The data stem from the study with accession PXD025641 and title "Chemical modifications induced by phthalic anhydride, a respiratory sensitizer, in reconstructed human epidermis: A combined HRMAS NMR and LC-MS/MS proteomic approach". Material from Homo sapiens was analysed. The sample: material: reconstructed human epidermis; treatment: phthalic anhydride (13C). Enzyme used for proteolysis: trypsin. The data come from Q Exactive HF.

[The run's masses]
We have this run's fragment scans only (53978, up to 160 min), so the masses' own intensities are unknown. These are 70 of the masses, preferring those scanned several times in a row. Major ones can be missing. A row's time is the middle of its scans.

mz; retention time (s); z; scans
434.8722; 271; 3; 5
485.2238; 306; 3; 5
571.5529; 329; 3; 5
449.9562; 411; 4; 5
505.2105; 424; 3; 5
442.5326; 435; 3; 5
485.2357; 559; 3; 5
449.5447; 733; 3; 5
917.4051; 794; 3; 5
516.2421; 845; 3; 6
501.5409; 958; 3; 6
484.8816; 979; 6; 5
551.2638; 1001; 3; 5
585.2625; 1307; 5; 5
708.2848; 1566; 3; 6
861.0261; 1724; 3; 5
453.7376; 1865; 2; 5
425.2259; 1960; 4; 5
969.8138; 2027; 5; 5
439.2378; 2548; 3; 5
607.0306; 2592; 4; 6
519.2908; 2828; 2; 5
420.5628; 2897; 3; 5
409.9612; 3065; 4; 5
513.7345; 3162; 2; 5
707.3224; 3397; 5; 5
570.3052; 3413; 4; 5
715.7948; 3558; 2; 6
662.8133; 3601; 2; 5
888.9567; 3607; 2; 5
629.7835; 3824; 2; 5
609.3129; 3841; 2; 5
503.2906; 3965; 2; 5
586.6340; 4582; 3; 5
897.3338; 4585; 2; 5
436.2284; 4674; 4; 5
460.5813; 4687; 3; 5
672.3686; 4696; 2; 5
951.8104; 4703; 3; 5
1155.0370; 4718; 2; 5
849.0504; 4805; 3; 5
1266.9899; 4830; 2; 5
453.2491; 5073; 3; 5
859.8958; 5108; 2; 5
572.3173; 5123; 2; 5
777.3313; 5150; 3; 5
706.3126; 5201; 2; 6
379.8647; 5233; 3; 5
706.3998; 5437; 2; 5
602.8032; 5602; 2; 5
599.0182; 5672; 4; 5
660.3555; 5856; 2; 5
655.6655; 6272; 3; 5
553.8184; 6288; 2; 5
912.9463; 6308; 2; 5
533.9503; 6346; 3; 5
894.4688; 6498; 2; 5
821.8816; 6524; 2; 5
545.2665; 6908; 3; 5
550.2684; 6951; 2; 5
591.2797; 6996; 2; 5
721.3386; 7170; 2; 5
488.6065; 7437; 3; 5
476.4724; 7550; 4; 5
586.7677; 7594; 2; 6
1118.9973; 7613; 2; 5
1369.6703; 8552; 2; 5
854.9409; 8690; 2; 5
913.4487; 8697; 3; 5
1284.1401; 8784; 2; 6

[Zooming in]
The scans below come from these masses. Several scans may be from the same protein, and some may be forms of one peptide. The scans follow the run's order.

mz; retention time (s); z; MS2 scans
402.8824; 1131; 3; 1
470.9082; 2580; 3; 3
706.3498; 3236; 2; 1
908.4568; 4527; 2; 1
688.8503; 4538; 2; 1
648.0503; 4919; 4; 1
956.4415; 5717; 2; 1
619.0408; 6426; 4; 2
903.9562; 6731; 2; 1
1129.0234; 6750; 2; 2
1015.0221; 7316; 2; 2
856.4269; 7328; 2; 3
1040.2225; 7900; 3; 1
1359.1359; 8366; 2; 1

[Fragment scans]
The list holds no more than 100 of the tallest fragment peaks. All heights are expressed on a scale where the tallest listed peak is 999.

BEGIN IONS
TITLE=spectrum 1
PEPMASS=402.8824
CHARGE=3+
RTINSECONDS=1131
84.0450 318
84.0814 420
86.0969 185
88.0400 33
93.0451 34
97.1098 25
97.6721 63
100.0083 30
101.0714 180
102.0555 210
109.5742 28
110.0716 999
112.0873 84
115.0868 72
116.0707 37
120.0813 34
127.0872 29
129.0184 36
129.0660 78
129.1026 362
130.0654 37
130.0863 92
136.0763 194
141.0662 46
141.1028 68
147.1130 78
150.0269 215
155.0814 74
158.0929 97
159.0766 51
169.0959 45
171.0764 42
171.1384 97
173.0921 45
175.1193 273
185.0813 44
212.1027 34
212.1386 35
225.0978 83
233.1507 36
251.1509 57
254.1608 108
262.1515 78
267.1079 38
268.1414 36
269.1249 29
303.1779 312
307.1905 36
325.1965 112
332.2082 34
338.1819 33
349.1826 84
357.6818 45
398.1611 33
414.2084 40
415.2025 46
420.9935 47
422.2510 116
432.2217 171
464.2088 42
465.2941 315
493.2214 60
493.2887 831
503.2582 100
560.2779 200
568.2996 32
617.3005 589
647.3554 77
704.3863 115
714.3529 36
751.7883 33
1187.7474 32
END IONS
ID: APRPAPGGAEQR, probability 99%
From: Endonuclease domain-containing 1 protein (ENDOD1, O94919)
What each peak is: 493.2887 is b5 | 617.3005 is y6 | 84.0450 is E-H2O immonium | 465.2941 is a5 | 303.1779 is y2 | 175.1193 is y1 | 102.0555 is E immonium | 560.2779 is y5 | 101.0714 is Q immonium | 432.2217 is y3 | 422.2510 is b4 | 704.3863 is b8 | 325.1965 is b3 | 503.2582 is y4 | 158.0929 is y1-NH3 | 112.0873 is R-NH3 immonium | 647.3554 is b7 | 141.1028 is a2 | 169.0959 is b2 | 357.6818 is y7++ | 414.2084 is y3-H2O | 307.1905 is b3-H2O | 714.3529 is y7 | 212.1027 is PGG internal | 568.2996 is y11++

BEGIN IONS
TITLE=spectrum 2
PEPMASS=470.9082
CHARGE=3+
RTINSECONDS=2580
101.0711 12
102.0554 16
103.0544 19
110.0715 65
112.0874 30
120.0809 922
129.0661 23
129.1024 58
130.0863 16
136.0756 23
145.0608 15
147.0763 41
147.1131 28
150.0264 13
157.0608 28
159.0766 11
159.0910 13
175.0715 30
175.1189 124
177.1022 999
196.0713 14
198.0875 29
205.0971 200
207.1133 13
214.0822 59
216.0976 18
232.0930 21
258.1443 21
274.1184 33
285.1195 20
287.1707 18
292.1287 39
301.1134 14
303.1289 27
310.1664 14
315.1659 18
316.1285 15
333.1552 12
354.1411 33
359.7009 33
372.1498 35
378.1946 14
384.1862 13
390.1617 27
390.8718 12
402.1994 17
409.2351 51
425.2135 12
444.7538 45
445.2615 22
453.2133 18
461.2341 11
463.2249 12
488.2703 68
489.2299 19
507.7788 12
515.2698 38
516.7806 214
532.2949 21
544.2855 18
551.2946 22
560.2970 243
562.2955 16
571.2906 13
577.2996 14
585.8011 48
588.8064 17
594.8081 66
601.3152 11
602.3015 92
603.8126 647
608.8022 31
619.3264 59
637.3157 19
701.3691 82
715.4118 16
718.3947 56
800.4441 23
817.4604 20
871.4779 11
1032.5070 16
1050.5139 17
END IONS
ID: GFSSGSAVVSGGSRR, probability 99%
From: Keratin, type II cytoskeletal 2 epidermal (KRT2, P35908) (or a close relative)
What each peak is: 177.1022 is a2 | 120.0809 is F immonium | 603.8126 is y13++ | 560.2970 is y12++ | 516.7806 is y11++ | 205.0971 is b2 | 175.1189 is y1 | 602.3015 is y6-NH3 | 701.3691 is y7-NH3 | 488.2703 is y10++ | 594.8081 is y13-H2O++ | 619.3264 is y6 | 214.0822 is SSG-H2O internal | 718.3947 is y7 | 409.2351 is y8++ | 444.7538 is y9++ | 147.0763 is SS-CO internal | 292.1287 is b3 | 515.2698 is y5-NH3 | 359.7009 is y7++ | 274.1184 is b3-H2O | 112.0874 is R-NH3 immonium | 175.0715 is SS internal | 198.0875 is GSA-H2O internal | 157.0608 is SS-H2O internal | 303.1289 is SGSA internal | 800.4441 is y8-NH3 | 551.2946 is y12-H2O++ | 232.0930 is SSG internal | 532.2949 is y5 | 258.1443 is SAV internal | 817.4604 is y8 | 216.0976 is GSA internal | 315.1659 is GSAV internal | 145.0608 is SG internal | 310.1664 is y6++ | 507.7788 is y11-H2O++ | 601.3152 is y6-H2O | 159.0766 is SA internal | 871.4779 is y9-NH3

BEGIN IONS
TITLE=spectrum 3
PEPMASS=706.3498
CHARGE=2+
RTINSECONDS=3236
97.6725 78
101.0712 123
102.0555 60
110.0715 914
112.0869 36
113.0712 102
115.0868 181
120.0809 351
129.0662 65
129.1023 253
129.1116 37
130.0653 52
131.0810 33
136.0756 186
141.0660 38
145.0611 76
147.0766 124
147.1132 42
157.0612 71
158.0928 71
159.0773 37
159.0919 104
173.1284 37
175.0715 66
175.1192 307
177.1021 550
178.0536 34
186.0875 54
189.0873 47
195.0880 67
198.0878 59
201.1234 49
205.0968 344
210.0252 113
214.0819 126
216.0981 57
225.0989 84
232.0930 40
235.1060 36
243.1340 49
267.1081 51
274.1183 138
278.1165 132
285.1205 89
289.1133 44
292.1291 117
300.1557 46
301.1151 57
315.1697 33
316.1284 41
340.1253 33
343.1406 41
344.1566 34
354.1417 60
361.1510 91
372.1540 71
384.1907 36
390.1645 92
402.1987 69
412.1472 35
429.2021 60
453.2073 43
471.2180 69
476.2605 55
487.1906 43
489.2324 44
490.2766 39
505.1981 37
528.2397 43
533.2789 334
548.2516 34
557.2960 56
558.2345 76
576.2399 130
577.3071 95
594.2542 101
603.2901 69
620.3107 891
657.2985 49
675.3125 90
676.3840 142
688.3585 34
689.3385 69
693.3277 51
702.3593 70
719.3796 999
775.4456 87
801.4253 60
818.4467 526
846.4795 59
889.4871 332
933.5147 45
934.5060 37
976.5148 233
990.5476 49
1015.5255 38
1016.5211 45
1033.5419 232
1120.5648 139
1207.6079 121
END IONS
Relative to scan 2, the neutral mass is about 0.98 Da heavier. The peaks in common include that scan's b2, b3 and y1. Shifted by that mass: that scan's y5 to 533.2789, y6 to 620.3107, y7 to 719.3796, y8 to 818.4467.
ID: GFSSGSAVVSGGSR[Deamidated]R, probability 85%; alternatively other, probability 15%
From: Keratin, type II cytoskeletal 2 epidermal (KRT2, P35908) (or a close relative)
What each peak is: 719.3796 is y7 | 620.3107 is y6 | 177.1021 is a2 | 818.4467 is y8 | 120.0809 is F immonium | 205.0968 is b2 | 533.2789 is y5 | 889.4871 is y9 | 175.1192 is y1 | 976.5148 is y10 | 1033.5419 is y11 | 1120.5648 is y12 | 274.1183 is b3-H2O | 576.2399 is b7-H2O | 214.0819 is SSG-H2O internal | 147.0766 is SS-CO internal | 1207.6079 is y13 | 292.1291 is b3 | 594.2542 is b7 | 361.1510 is b4-H2O | 675.3125 is b8-H2O | 145.0611 is SG internal | 158.0928 is y1-NH3 | 157.0612 is SS-H2O internal | 702.3593 is y7-NH3 | 603.2901 is y6-NH3 | 175.0715 is SS internal | 801.4253 is y8-NH3 | 198.0878 is GSA-H2O internal | 216.0981 is GSA internal | 476.2605 is y4 | 693.3277 is b8 | 1016.5211 is y11-NH3 | 289.1133 is SGGS internal | 232.0930 is SSG internal | 141.0660 is SA-H2O internal | 1015.5255 is y11-H2O | 159.0773 is SA internal | 505.1981 is b6-H2O | 112.0869 is R-NH3 immonium | 235.1060 is FS internal | 131.0810 is SA-CO internal

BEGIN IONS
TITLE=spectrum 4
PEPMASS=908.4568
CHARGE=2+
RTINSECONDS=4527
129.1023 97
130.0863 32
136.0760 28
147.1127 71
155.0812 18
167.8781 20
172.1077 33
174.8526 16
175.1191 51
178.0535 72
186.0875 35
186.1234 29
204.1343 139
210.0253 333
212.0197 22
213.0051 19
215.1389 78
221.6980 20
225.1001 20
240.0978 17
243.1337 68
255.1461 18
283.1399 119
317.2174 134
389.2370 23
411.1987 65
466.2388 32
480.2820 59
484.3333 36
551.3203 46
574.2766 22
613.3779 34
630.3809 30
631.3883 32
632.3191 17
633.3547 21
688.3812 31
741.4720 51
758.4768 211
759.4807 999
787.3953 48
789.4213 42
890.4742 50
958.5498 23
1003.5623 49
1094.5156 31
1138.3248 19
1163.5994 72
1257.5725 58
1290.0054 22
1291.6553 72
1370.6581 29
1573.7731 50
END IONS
ID: LEPGQQC[Carbamidomethyl]LTTHAYLGK, probability 99%
From: Lymphocyte antigen 6 complex locus protein G6c (LY6G6C, O95867)
What each peak is: 204.1343 is y2 | 317.2174 is y3 | 283.1399 is PGQ internal | 129.1023 is y1-H2O | 215.1389 is a2 | 1291.6553 is y11 | 1163.5994 is y10 | 147.1127 is y1 | 243.1337 is b2 | 411.1987 is PGQQ internal | 480.2820 is y4 | 1573.7731 is y14 | 890.4742 is y8 | 1003.5623 is y9 | 787.3953 is y14++ | 551.3203 is y5 | 789.4213 is y7 | 130.0863 is y1-NH3 | 688.3812 is y6 | 186.1234 is y2-H2O | 136.0760 is Y immonium

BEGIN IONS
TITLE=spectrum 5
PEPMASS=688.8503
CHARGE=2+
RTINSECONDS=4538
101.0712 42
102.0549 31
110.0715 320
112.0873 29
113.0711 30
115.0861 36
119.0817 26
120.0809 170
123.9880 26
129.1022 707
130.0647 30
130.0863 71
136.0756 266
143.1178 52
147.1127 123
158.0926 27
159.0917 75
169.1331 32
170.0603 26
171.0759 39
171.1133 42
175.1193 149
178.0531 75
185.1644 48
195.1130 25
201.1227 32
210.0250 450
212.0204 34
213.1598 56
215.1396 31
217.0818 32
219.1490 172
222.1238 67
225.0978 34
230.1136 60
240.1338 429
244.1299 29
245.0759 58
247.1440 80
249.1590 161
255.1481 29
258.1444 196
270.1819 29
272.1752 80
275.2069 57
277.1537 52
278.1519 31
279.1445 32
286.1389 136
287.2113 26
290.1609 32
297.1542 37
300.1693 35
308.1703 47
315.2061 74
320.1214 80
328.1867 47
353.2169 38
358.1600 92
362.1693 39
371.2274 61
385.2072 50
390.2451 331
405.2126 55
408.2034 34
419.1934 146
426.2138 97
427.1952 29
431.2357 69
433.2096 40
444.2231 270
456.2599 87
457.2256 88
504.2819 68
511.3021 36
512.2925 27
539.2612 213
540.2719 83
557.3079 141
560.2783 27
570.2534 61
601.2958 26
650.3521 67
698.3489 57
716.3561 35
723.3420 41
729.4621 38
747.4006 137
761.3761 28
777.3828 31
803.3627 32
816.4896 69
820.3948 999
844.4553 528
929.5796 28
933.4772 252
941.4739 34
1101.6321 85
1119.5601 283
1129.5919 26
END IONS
ID: EKWLPYEAGQR, probability 99%
From: Desmoplakin (DSP, P15924)
What each peak is: 820.3948 is y7 | 240.1338 is b2-H2O | 1119.5601 is y9 | 444.2231 is b3 | 136.0756 is Y immonium | 933.4772 is y8 | 258.1444 is b2 | 175.1193 is y1 | 557.3079 is b4 | 426.2138 is b3-H2O | 159.0917 is W immonium | 431.2357 is y4 | 101.0712 is Q immonium | 723.3420 is y6 | 803.3627 is y7-NH3 | 102.0549 is a1 | 112.0873 is R-NH3 immonium | 427.1952 is b3-NH3 | 560.2783 is y5 | 158.0926 is y1-NH3

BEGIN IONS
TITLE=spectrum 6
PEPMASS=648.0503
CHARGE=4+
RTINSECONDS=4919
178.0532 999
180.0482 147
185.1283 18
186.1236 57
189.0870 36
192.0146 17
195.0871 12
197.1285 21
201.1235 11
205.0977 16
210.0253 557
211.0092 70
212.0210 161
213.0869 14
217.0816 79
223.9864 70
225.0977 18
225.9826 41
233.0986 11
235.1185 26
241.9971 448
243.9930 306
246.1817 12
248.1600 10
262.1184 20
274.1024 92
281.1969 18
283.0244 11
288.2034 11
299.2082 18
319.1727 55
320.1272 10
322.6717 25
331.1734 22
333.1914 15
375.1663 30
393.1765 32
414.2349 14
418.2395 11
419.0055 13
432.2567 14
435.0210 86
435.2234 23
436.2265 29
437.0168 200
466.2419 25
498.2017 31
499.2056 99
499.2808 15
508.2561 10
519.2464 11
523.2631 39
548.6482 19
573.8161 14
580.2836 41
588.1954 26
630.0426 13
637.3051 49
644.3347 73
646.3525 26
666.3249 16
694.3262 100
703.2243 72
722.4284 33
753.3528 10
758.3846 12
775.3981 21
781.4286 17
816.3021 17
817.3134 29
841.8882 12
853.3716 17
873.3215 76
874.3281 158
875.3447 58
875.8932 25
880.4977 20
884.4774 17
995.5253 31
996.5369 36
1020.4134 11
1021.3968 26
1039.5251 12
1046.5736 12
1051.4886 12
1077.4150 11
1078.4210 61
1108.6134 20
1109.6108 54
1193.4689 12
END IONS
ID: RSTSSFSC[Carbamidomethyl]LSRHGGGGGGFGGGGFGSR, probability 90%
From: Keratin, type II cytoskeletal 2 epidermal (KRT2, P35908) (or a close relative)
What each peak is: 694.3262 is y8 | 319.1727 is y3 | 637.3051 is y7 | 580.2836 is y6 | 523.2631 is y5 | 466.2419 is y4 | 666.3249 is b6 | 753.3528 is b7

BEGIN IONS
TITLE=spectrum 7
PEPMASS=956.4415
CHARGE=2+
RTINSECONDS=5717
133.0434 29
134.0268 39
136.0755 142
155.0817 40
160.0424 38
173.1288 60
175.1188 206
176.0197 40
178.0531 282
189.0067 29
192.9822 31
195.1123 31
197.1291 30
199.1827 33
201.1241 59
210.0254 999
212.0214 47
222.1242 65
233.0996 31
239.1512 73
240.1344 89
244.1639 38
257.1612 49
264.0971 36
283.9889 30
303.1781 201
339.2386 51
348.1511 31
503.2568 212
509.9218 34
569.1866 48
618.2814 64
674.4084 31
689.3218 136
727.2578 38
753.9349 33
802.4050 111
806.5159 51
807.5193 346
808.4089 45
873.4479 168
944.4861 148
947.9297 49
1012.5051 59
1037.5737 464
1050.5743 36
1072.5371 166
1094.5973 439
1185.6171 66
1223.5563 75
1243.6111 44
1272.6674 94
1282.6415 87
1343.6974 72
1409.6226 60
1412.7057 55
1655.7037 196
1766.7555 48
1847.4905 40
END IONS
ID: KQC[Carbamidomethyl]KNVQDAIADAEQR + a potassium ion in place of a proton (+37.956 Da) (site open), probability 90%
From: Keratin, type II cytoskeletal 2 epidermal (KRT2, P35908) (or a close relative)
What each peak is: 503.2568 is y4 | 175.1188 is y1 | 303.1781 is y2 | 1655.7037 is y14 | 873.4479 is y8 | 689.3218 is y6 | 802.4050 is y7 | 240.1344 is b2-NH3 | 1223.5563 is b10 | 239.1512 is b2-H2O | 618.2814 is y5 | 1409.6226 is b12 | 257.1612 is b2 | 947.9297 is prec-NH3++ | 1766.7555 is y15-NH3 | 133.0434 is C(cam) immonium

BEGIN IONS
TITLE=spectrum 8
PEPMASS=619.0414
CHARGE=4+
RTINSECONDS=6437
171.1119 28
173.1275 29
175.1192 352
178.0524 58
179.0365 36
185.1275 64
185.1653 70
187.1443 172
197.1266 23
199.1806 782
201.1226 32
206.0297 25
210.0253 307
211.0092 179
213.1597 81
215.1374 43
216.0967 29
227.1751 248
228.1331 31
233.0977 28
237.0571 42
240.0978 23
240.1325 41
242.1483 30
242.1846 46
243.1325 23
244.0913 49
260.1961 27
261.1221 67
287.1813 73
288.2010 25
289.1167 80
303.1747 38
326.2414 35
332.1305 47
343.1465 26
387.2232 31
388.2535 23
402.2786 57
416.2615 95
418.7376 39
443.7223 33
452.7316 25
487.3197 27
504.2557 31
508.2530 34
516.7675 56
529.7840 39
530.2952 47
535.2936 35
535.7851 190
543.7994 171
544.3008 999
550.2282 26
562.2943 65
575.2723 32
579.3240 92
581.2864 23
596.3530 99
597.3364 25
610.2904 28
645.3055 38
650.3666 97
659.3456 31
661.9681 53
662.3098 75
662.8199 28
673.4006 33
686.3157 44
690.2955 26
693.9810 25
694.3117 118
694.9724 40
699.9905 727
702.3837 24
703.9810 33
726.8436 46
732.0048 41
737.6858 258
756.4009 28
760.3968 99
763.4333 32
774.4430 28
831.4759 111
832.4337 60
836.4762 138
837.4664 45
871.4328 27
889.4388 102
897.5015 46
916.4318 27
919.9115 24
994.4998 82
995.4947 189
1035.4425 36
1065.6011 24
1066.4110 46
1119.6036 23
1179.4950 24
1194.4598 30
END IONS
ID: unassigned

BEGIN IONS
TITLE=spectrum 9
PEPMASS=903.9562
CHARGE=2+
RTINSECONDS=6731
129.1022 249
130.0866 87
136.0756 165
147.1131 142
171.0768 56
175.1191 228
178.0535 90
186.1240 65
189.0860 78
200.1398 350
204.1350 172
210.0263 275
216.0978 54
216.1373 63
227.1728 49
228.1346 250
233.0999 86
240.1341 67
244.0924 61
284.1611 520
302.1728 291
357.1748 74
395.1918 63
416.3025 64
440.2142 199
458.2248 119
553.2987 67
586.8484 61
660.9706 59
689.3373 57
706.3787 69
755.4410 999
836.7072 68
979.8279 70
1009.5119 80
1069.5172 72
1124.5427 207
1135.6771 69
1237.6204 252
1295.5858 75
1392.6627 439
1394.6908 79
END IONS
ID: STLLPPEASEGSSSFLGK, probability 90%
From: Endonuclease domain-containing 1 protein (ENDOD1, O94919)
What each peak is: 284.1611 is b3-H2O | 1392.6627 is y14 | 302.1728 is b3 | 129.1022 is y1-H2O | 204.1350 is y2 | 147.1131 is y1 | 130.0866 is y1-NH3 | 189.0860 is b2 | 1069.5172 is y11 | 186.1240 is y2-H2O | 395.1918 is PPEA internal | 171.0768 is b2-H2O

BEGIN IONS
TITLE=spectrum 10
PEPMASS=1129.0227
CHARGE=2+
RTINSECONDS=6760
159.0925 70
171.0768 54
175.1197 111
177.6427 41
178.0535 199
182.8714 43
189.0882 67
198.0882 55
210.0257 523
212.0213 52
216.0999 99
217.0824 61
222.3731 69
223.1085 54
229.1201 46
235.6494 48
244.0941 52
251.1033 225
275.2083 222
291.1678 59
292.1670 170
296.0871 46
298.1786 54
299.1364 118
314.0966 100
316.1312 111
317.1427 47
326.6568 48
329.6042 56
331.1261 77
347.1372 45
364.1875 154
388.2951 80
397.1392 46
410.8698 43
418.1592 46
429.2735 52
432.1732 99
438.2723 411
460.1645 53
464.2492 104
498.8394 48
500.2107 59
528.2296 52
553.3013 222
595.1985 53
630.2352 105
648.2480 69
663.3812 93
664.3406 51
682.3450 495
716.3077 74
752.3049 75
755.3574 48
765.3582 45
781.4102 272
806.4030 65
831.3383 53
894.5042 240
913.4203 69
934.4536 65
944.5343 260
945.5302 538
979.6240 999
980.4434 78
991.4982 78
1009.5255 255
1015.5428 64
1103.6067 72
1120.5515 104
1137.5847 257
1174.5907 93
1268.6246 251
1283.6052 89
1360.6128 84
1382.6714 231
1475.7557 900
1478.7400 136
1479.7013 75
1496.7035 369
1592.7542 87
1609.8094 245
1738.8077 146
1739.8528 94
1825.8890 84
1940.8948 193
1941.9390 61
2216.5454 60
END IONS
ID: TSQN[Deamidated]SELNNMQDLVEDYKK, probability 98%
From: Keratin, type II cytoskeletal 2 epidermal (KRT2, P35908) (or a close relative)
What each peak is: 682.3450 is y5 | 438.2723 is y3 | 1496.7035 is y12 | 781.4102 is y6 | 1137.5847 is y9 | 1009.5255 is y8 | 1268.6246 is y10 | 1609.8094 is y13 | 894.5042 is y7 | 1382.6714 is y11 | 275.2083 is y2 | 553.3013 is y4 | 1940.8948 is y16 | 292.1670 is YK internal | 299.1364 is b3-H2O | 630.2352 is b6-H2O | 1120.5515 is y9-NH3 | 216.0999 is SQ internal | 432.1732 is b4 | 1592.7542 is y13-NH3 | 1825.8890 is y15 | 991.4982 is y8-H2O | 331.1261 is SQN[Deamidated] internal | 1479.7013 is y12-NH3 | 648.2480 is b6 | 189.0882 is b2 | 217.0824 is SE internal | 198.0882 is SQ-H2O internal | 171.0768 is b2-H2O | 244.0941 is QN[Deamidated] internal | 664.3406 is y5-H2O | 317.1427 is b3 | 418.1592 is SQN[Deamidated]S internal | 229.1201 is DL internal

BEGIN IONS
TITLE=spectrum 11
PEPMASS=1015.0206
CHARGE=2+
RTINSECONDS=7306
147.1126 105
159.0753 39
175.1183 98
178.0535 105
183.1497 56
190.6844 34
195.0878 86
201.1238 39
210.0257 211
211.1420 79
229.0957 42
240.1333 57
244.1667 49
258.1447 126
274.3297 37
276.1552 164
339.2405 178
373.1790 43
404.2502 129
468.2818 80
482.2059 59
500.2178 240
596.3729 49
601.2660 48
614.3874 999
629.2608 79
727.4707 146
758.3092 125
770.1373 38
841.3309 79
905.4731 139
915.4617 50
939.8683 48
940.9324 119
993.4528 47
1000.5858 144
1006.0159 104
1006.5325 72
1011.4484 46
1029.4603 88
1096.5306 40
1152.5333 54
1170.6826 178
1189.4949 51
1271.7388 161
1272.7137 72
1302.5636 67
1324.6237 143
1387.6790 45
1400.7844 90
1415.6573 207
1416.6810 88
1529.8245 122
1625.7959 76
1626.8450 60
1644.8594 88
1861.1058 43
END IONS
ID: C[Pyro-carbamidomethyl]IKDEETGLC[Carbamidomethyl]LLPLKEK, probability 70%; alternatively other, probability 30%
From: Desmoplakin (DSP, P15924), if the peptide is right
What each peak is: 614.3874 is y5 | 500.2178 is b4 | 1415.6573 is b12 | 1170.6826 is y10 | 339.2405 is PLK internal | 276.1552 is y2 | 1271.7388 is y11 | 727.4707 is y6 | 1000.5858 is y8 | 404.2502 is y3 | 258.1447 is y2-H2O | 758.3092 is b6 | 1529.8245 is y13 | 147.1126 is y1 | 1006.0159 is prec-H2O++ | 1400.7844 is y12 | 1644.8594 is y14 | 1029.4603 is b9 | 468.2818 is PLKE internal | 629.2608 is b5 | 841.3309 is b7-H2O | 211.1420 is LP internal | 1625.7959 is b14 | 1302.5636 is b11 | 1626.8450 is y14-H2O | 482.2059 is b4-H2O | 183.1497 is LP-CO internal | 1189.4949 is b10 | 596.3729 is y5-H2O | 601.2660 is a5 | 1011.4484 is b9-H2O | 159.0753 is TG internal

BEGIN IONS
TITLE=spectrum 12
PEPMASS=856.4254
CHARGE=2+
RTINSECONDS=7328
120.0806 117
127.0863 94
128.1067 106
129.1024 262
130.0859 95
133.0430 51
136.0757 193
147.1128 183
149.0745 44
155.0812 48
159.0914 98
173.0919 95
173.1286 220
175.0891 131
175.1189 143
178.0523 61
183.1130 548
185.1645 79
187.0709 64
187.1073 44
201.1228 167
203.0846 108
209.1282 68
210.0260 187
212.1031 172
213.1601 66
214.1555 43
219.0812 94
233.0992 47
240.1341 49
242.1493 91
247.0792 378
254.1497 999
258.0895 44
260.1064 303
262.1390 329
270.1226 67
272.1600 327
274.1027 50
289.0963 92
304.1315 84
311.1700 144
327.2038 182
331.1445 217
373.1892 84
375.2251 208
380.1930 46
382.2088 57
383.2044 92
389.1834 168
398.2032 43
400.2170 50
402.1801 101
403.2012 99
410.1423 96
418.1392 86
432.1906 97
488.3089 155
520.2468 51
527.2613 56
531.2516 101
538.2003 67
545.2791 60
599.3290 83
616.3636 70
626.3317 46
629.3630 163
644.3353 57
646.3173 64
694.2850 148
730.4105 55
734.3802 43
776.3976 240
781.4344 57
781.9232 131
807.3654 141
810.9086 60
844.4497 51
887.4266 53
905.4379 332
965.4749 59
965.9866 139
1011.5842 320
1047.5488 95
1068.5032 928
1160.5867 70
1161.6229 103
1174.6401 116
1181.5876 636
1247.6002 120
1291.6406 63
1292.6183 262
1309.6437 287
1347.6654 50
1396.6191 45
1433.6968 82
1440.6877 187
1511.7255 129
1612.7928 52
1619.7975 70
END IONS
ID: VTAMQLYEC[Carbamidomethyl]QLIDK, probability 99%
From: Desmoplakin (DSP, P15924)
What each peak is: 254.1497 is b3-H2O | 1068.5032 is y8 | 1181.5876 is y9 | 183.1130 is b2-H2O | 905.4379 is y7 | 262.1390 is y2 | 272.1600 is b3 | 260.1064 is MQ internal | 1309.6437 is y10 | 1292.6183 is y10-NH3 | 129.1024 is y1-H2O | 776.3976 is y6 | 173.1286 is a2 | 331.1445 is AMQ internal | 375.2251 is y3 | 136.0757 is Y immonium | 1440.6877 is y11 | 147.1128 is y1 | 201.1228 is b2 | 488.3089 is y4 | 175.0891 is AM-CO internal | 1511.7255 is y12 | 203.0846 is AM internal | 402.1801 is C[Carbamidomethyl]QL internal | 403.2012 is b4 | 432.1906 is TAMQ internal | 130.0859 is y1-NH3 | 173.0919 is TA internal | 289.0963 is C[Carbamidomethyl]Q internal | 242.1493 is QL internal | 418.1392 is EC[Carbamidomethyl]Q internal | 304.1315 is TAM internal | 373.1892 is MQL internal | 1433.6968 is b12-NH3 | 616.3636 is y5 | 646.3173 is y10-H2O++ | 1291.6406 is y10-H2O | 644.3353 is b6 | 887.4266 is y7-H2O | 133.0430 is C(cam) immonium | 155.0812 is TA-H2O internal | 626.3317 is b6-H2O | 214.1555 is QL-CO internal

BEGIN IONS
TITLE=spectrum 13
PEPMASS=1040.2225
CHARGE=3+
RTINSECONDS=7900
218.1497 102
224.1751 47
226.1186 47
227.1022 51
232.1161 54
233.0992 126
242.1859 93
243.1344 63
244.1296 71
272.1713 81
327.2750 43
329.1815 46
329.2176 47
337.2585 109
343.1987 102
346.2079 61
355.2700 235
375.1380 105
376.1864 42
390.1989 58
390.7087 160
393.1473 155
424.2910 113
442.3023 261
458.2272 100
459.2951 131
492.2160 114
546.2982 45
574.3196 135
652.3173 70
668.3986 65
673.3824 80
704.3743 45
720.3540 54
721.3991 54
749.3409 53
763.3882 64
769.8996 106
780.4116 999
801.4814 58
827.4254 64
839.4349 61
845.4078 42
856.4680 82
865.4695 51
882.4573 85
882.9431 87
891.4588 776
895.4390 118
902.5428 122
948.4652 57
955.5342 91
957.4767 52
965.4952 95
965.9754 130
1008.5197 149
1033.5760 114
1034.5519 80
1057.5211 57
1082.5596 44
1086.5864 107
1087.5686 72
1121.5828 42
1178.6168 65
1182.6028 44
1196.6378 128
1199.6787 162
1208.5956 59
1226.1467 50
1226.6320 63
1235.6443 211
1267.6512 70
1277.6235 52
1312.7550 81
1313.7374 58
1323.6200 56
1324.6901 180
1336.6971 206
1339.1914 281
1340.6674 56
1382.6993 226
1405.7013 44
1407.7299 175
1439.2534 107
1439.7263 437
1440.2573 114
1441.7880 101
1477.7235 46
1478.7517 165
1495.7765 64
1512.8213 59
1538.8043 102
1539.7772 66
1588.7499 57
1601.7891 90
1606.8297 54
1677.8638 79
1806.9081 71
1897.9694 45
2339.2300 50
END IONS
ID: KLISPESTVMLLEAQAATGGIIDPHRNEK, probability 99%
From: Desmoplakin (DSP, P15924)
What each peak is: 780.4116 is y6 | 1339.1914 is y25++ | 442.3023 is b4 | 355.2700 is b3 | 1382.6993 is y26++ | 1235.6443 is y11 | 1336.6971 is y12 | 1407.7299 is y13 | 1478.7517 is y14 | 1199.6787 is b11 | 390.7087 is y6++ | 1008.5197 is y8 | 895.4390 is y7 | 424.2910 is b4-H2O | 337.2585 is b3-H2O | 1086.5864 is b10 | 1439.2534 is y27++ | 1441.7880 is b13 | 242.1859 is b2 | 955.5342 is b9 | 856.4680 is b8 | 1312.7550 is b12 | 1034.5519 is prec-NH3+++ | 1677.8638 is y16 | 244.1296 is AAT internal | 1806.9081 is y17 | 668.3986 is b6 | 1178.6168 is y10 | 763.3882 is y6-NH3 | 1495.7765 is y28++ | 243.1344 is LE internal | 839.4349 is y16++ | 1512.8213 is b14 | 390.1989 is y3 | 721.3991 is b13++ | 1606.8297 is y15 | 227.1022 is PE internal | 1226.1467 is y23++ | 2339.2300 is b23 | 226.1186 is AAT-H2O internal | 224.1751 is b2-H2O | 329.1815 is TGGI internal | 704.3743 is y13++ | 546.2982 is y4 | 1182.6028 is y22++ | 1082.5596 is y20++ | 327.2750 is a3

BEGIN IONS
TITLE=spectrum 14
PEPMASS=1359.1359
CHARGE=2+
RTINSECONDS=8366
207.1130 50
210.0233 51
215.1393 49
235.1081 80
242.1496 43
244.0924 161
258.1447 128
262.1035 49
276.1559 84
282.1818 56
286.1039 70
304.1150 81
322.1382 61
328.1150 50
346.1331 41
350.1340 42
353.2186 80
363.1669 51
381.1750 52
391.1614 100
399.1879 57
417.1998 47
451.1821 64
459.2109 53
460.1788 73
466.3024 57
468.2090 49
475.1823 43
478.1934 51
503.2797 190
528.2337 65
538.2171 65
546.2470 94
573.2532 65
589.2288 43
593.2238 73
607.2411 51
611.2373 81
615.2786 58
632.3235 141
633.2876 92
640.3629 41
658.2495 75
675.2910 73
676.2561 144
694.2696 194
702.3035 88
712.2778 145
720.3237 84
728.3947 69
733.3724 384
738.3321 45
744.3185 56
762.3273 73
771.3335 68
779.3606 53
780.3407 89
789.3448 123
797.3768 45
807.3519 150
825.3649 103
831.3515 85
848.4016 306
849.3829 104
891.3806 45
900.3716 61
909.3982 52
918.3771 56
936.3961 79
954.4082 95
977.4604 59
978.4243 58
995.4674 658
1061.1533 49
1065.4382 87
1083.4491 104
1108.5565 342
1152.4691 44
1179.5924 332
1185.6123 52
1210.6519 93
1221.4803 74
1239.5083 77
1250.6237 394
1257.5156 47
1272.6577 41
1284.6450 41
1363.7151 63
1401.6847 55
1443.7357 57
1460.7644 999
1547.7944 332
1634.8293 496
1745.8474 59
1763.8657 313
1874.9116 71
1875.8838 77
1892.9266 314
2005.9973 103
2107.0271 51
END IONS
ID: SSSFSDTLEESSPIAAIFDTENLEK, probability 99%
From: Desmoplakin (DSP, P15924)
What each peak is: 1460.7644 is y13 | 995.4674 is y8 | 1634.8293 is y15 | 1250.6237 is y11 | 733.3724 is y6 | 1108.5565 is y9 | 1547.7944 is y14 | 1179.5924 is y10 | 1892.9266 is y17 | 1763.8657 is y16 | 848.4016 is y7 | 694.2696 is b7-H2O | 503.2797 is y4 | 244.0924 is b3-H2O | 807.3519 is b8-H2O | 712.2778 is b7 | 632.3235 is y5 | 258.1447 is y2-H2O | 1083.4491 is b10 | 2005.9973 is y18 | 825.3649 is b8 | 391.1614 is b4-H2O | 954.4082 is b9 | 1065.4382 is b10-H2O | 276.1559 is y2 | 304.1150 is SDT internal | 611.2373 is b6 | 353.2186 is PIAA internal | 235.1081 is SF internal | 936.3961 is b9-H2O | 1875.8838 is y17-NH3 | 1239.5083 is b12-H2O | 593.2238 is b6-H2O | 1874.9116 is y17-H2O | 286.1039 is SDT-H2O internal | 451.1821 is FSDT internal | 1363.7151 is y12 | 322.1382 is SSF internal | 1745.8474 is y16-H2O | 977.4604 is y8-H2O | 1443.7357 is y13-NH3 | 466.3024 is PIAAI internal | 282.1818 is PIA internal | 459.2109 is DTLE internal | 2107.0271 is y19 | 478.1934 is b5-H2O | 207.1130 is SF-CO internal | 215.1393 is TL internal | 262.1035 is b3 | 417.1998 is SDTL internal | 1257.5156 is b12 | 1152.4691 is b11-H2O | 350.1340 is FSD internal

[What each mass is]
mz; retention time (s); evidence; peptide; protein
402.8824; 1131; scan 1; APRPAPGGAEQR; ENDOD1
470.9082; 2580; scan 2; GFSSGSAVVSGGSRR; KRT2 (or a close relative)
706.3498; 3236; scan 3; GFSSGSAVVSGGSR[Deamidated]R; KRT2 (or a close relative)
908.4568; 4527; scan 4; LEPGQQC[Carbamidomethyl]LTTHAYLGK; LY6G6C
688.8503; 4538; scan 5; EKWLPYEAGQR; DSP
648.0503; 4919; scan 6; RSTSSFSC[Carbamidomethyl]LSRHGGGGGGFGGGGFGSR; KRT2 (or a close relative)
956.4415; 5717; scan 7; KQC[Carbamidomethyl]KNVQDAIADAEQR with a potassium ion in place of a proton (+37.956 Da); the site is not settled; KRT2 (or a close relative)
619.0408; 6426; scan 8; unknown; -
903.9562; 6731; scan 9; STLLPPEASEGSSSFLGK; ENDOD1
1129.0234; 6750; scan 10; TSQN[Deamidated]SELNNMQDLVEDYKK; KRT2 (or a close relative)
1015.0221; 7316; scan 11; C[Pyro-carbamidomethyl]IKDEETGLC[Carbamidomethyl]LLPLKEK (uncertain); DSP, if the peptide is right
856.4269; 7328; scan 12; VTAMQLYEC[Carbamidomethyl]QLIDK; DSP
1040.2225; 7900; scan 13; KLISPESTVMLLEAQAATGGIIDPHRNEK; DSP
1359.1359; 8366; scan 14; SSSFSDTLEESSPIAAIFDTENLEK; DSP

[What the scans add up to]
- Scans 1 and 9: 2 peptides of Endonuclease domain-containing 1 protein (ENDOD1, O94919). These scans cover residues 83-94 and 313-330 of its 500 residues.
- Scans 2, 3, 6, 7 and 10: 4 peptides of Keratin, type II cytoskeletal 2 epidermal (KRT2, P35908). These scans cover residues 21-61, 248-266 and 415-430 of its 639 residues.
- Scans 5, 12, 13 and 14: 4 peptides of Desmoplakin (DSP, P15924). These scans cover residues 1975-1988, 2038-2066, 2606-2630 and 2715-2725 of its 2871 residues. Scan 11 may belong here too.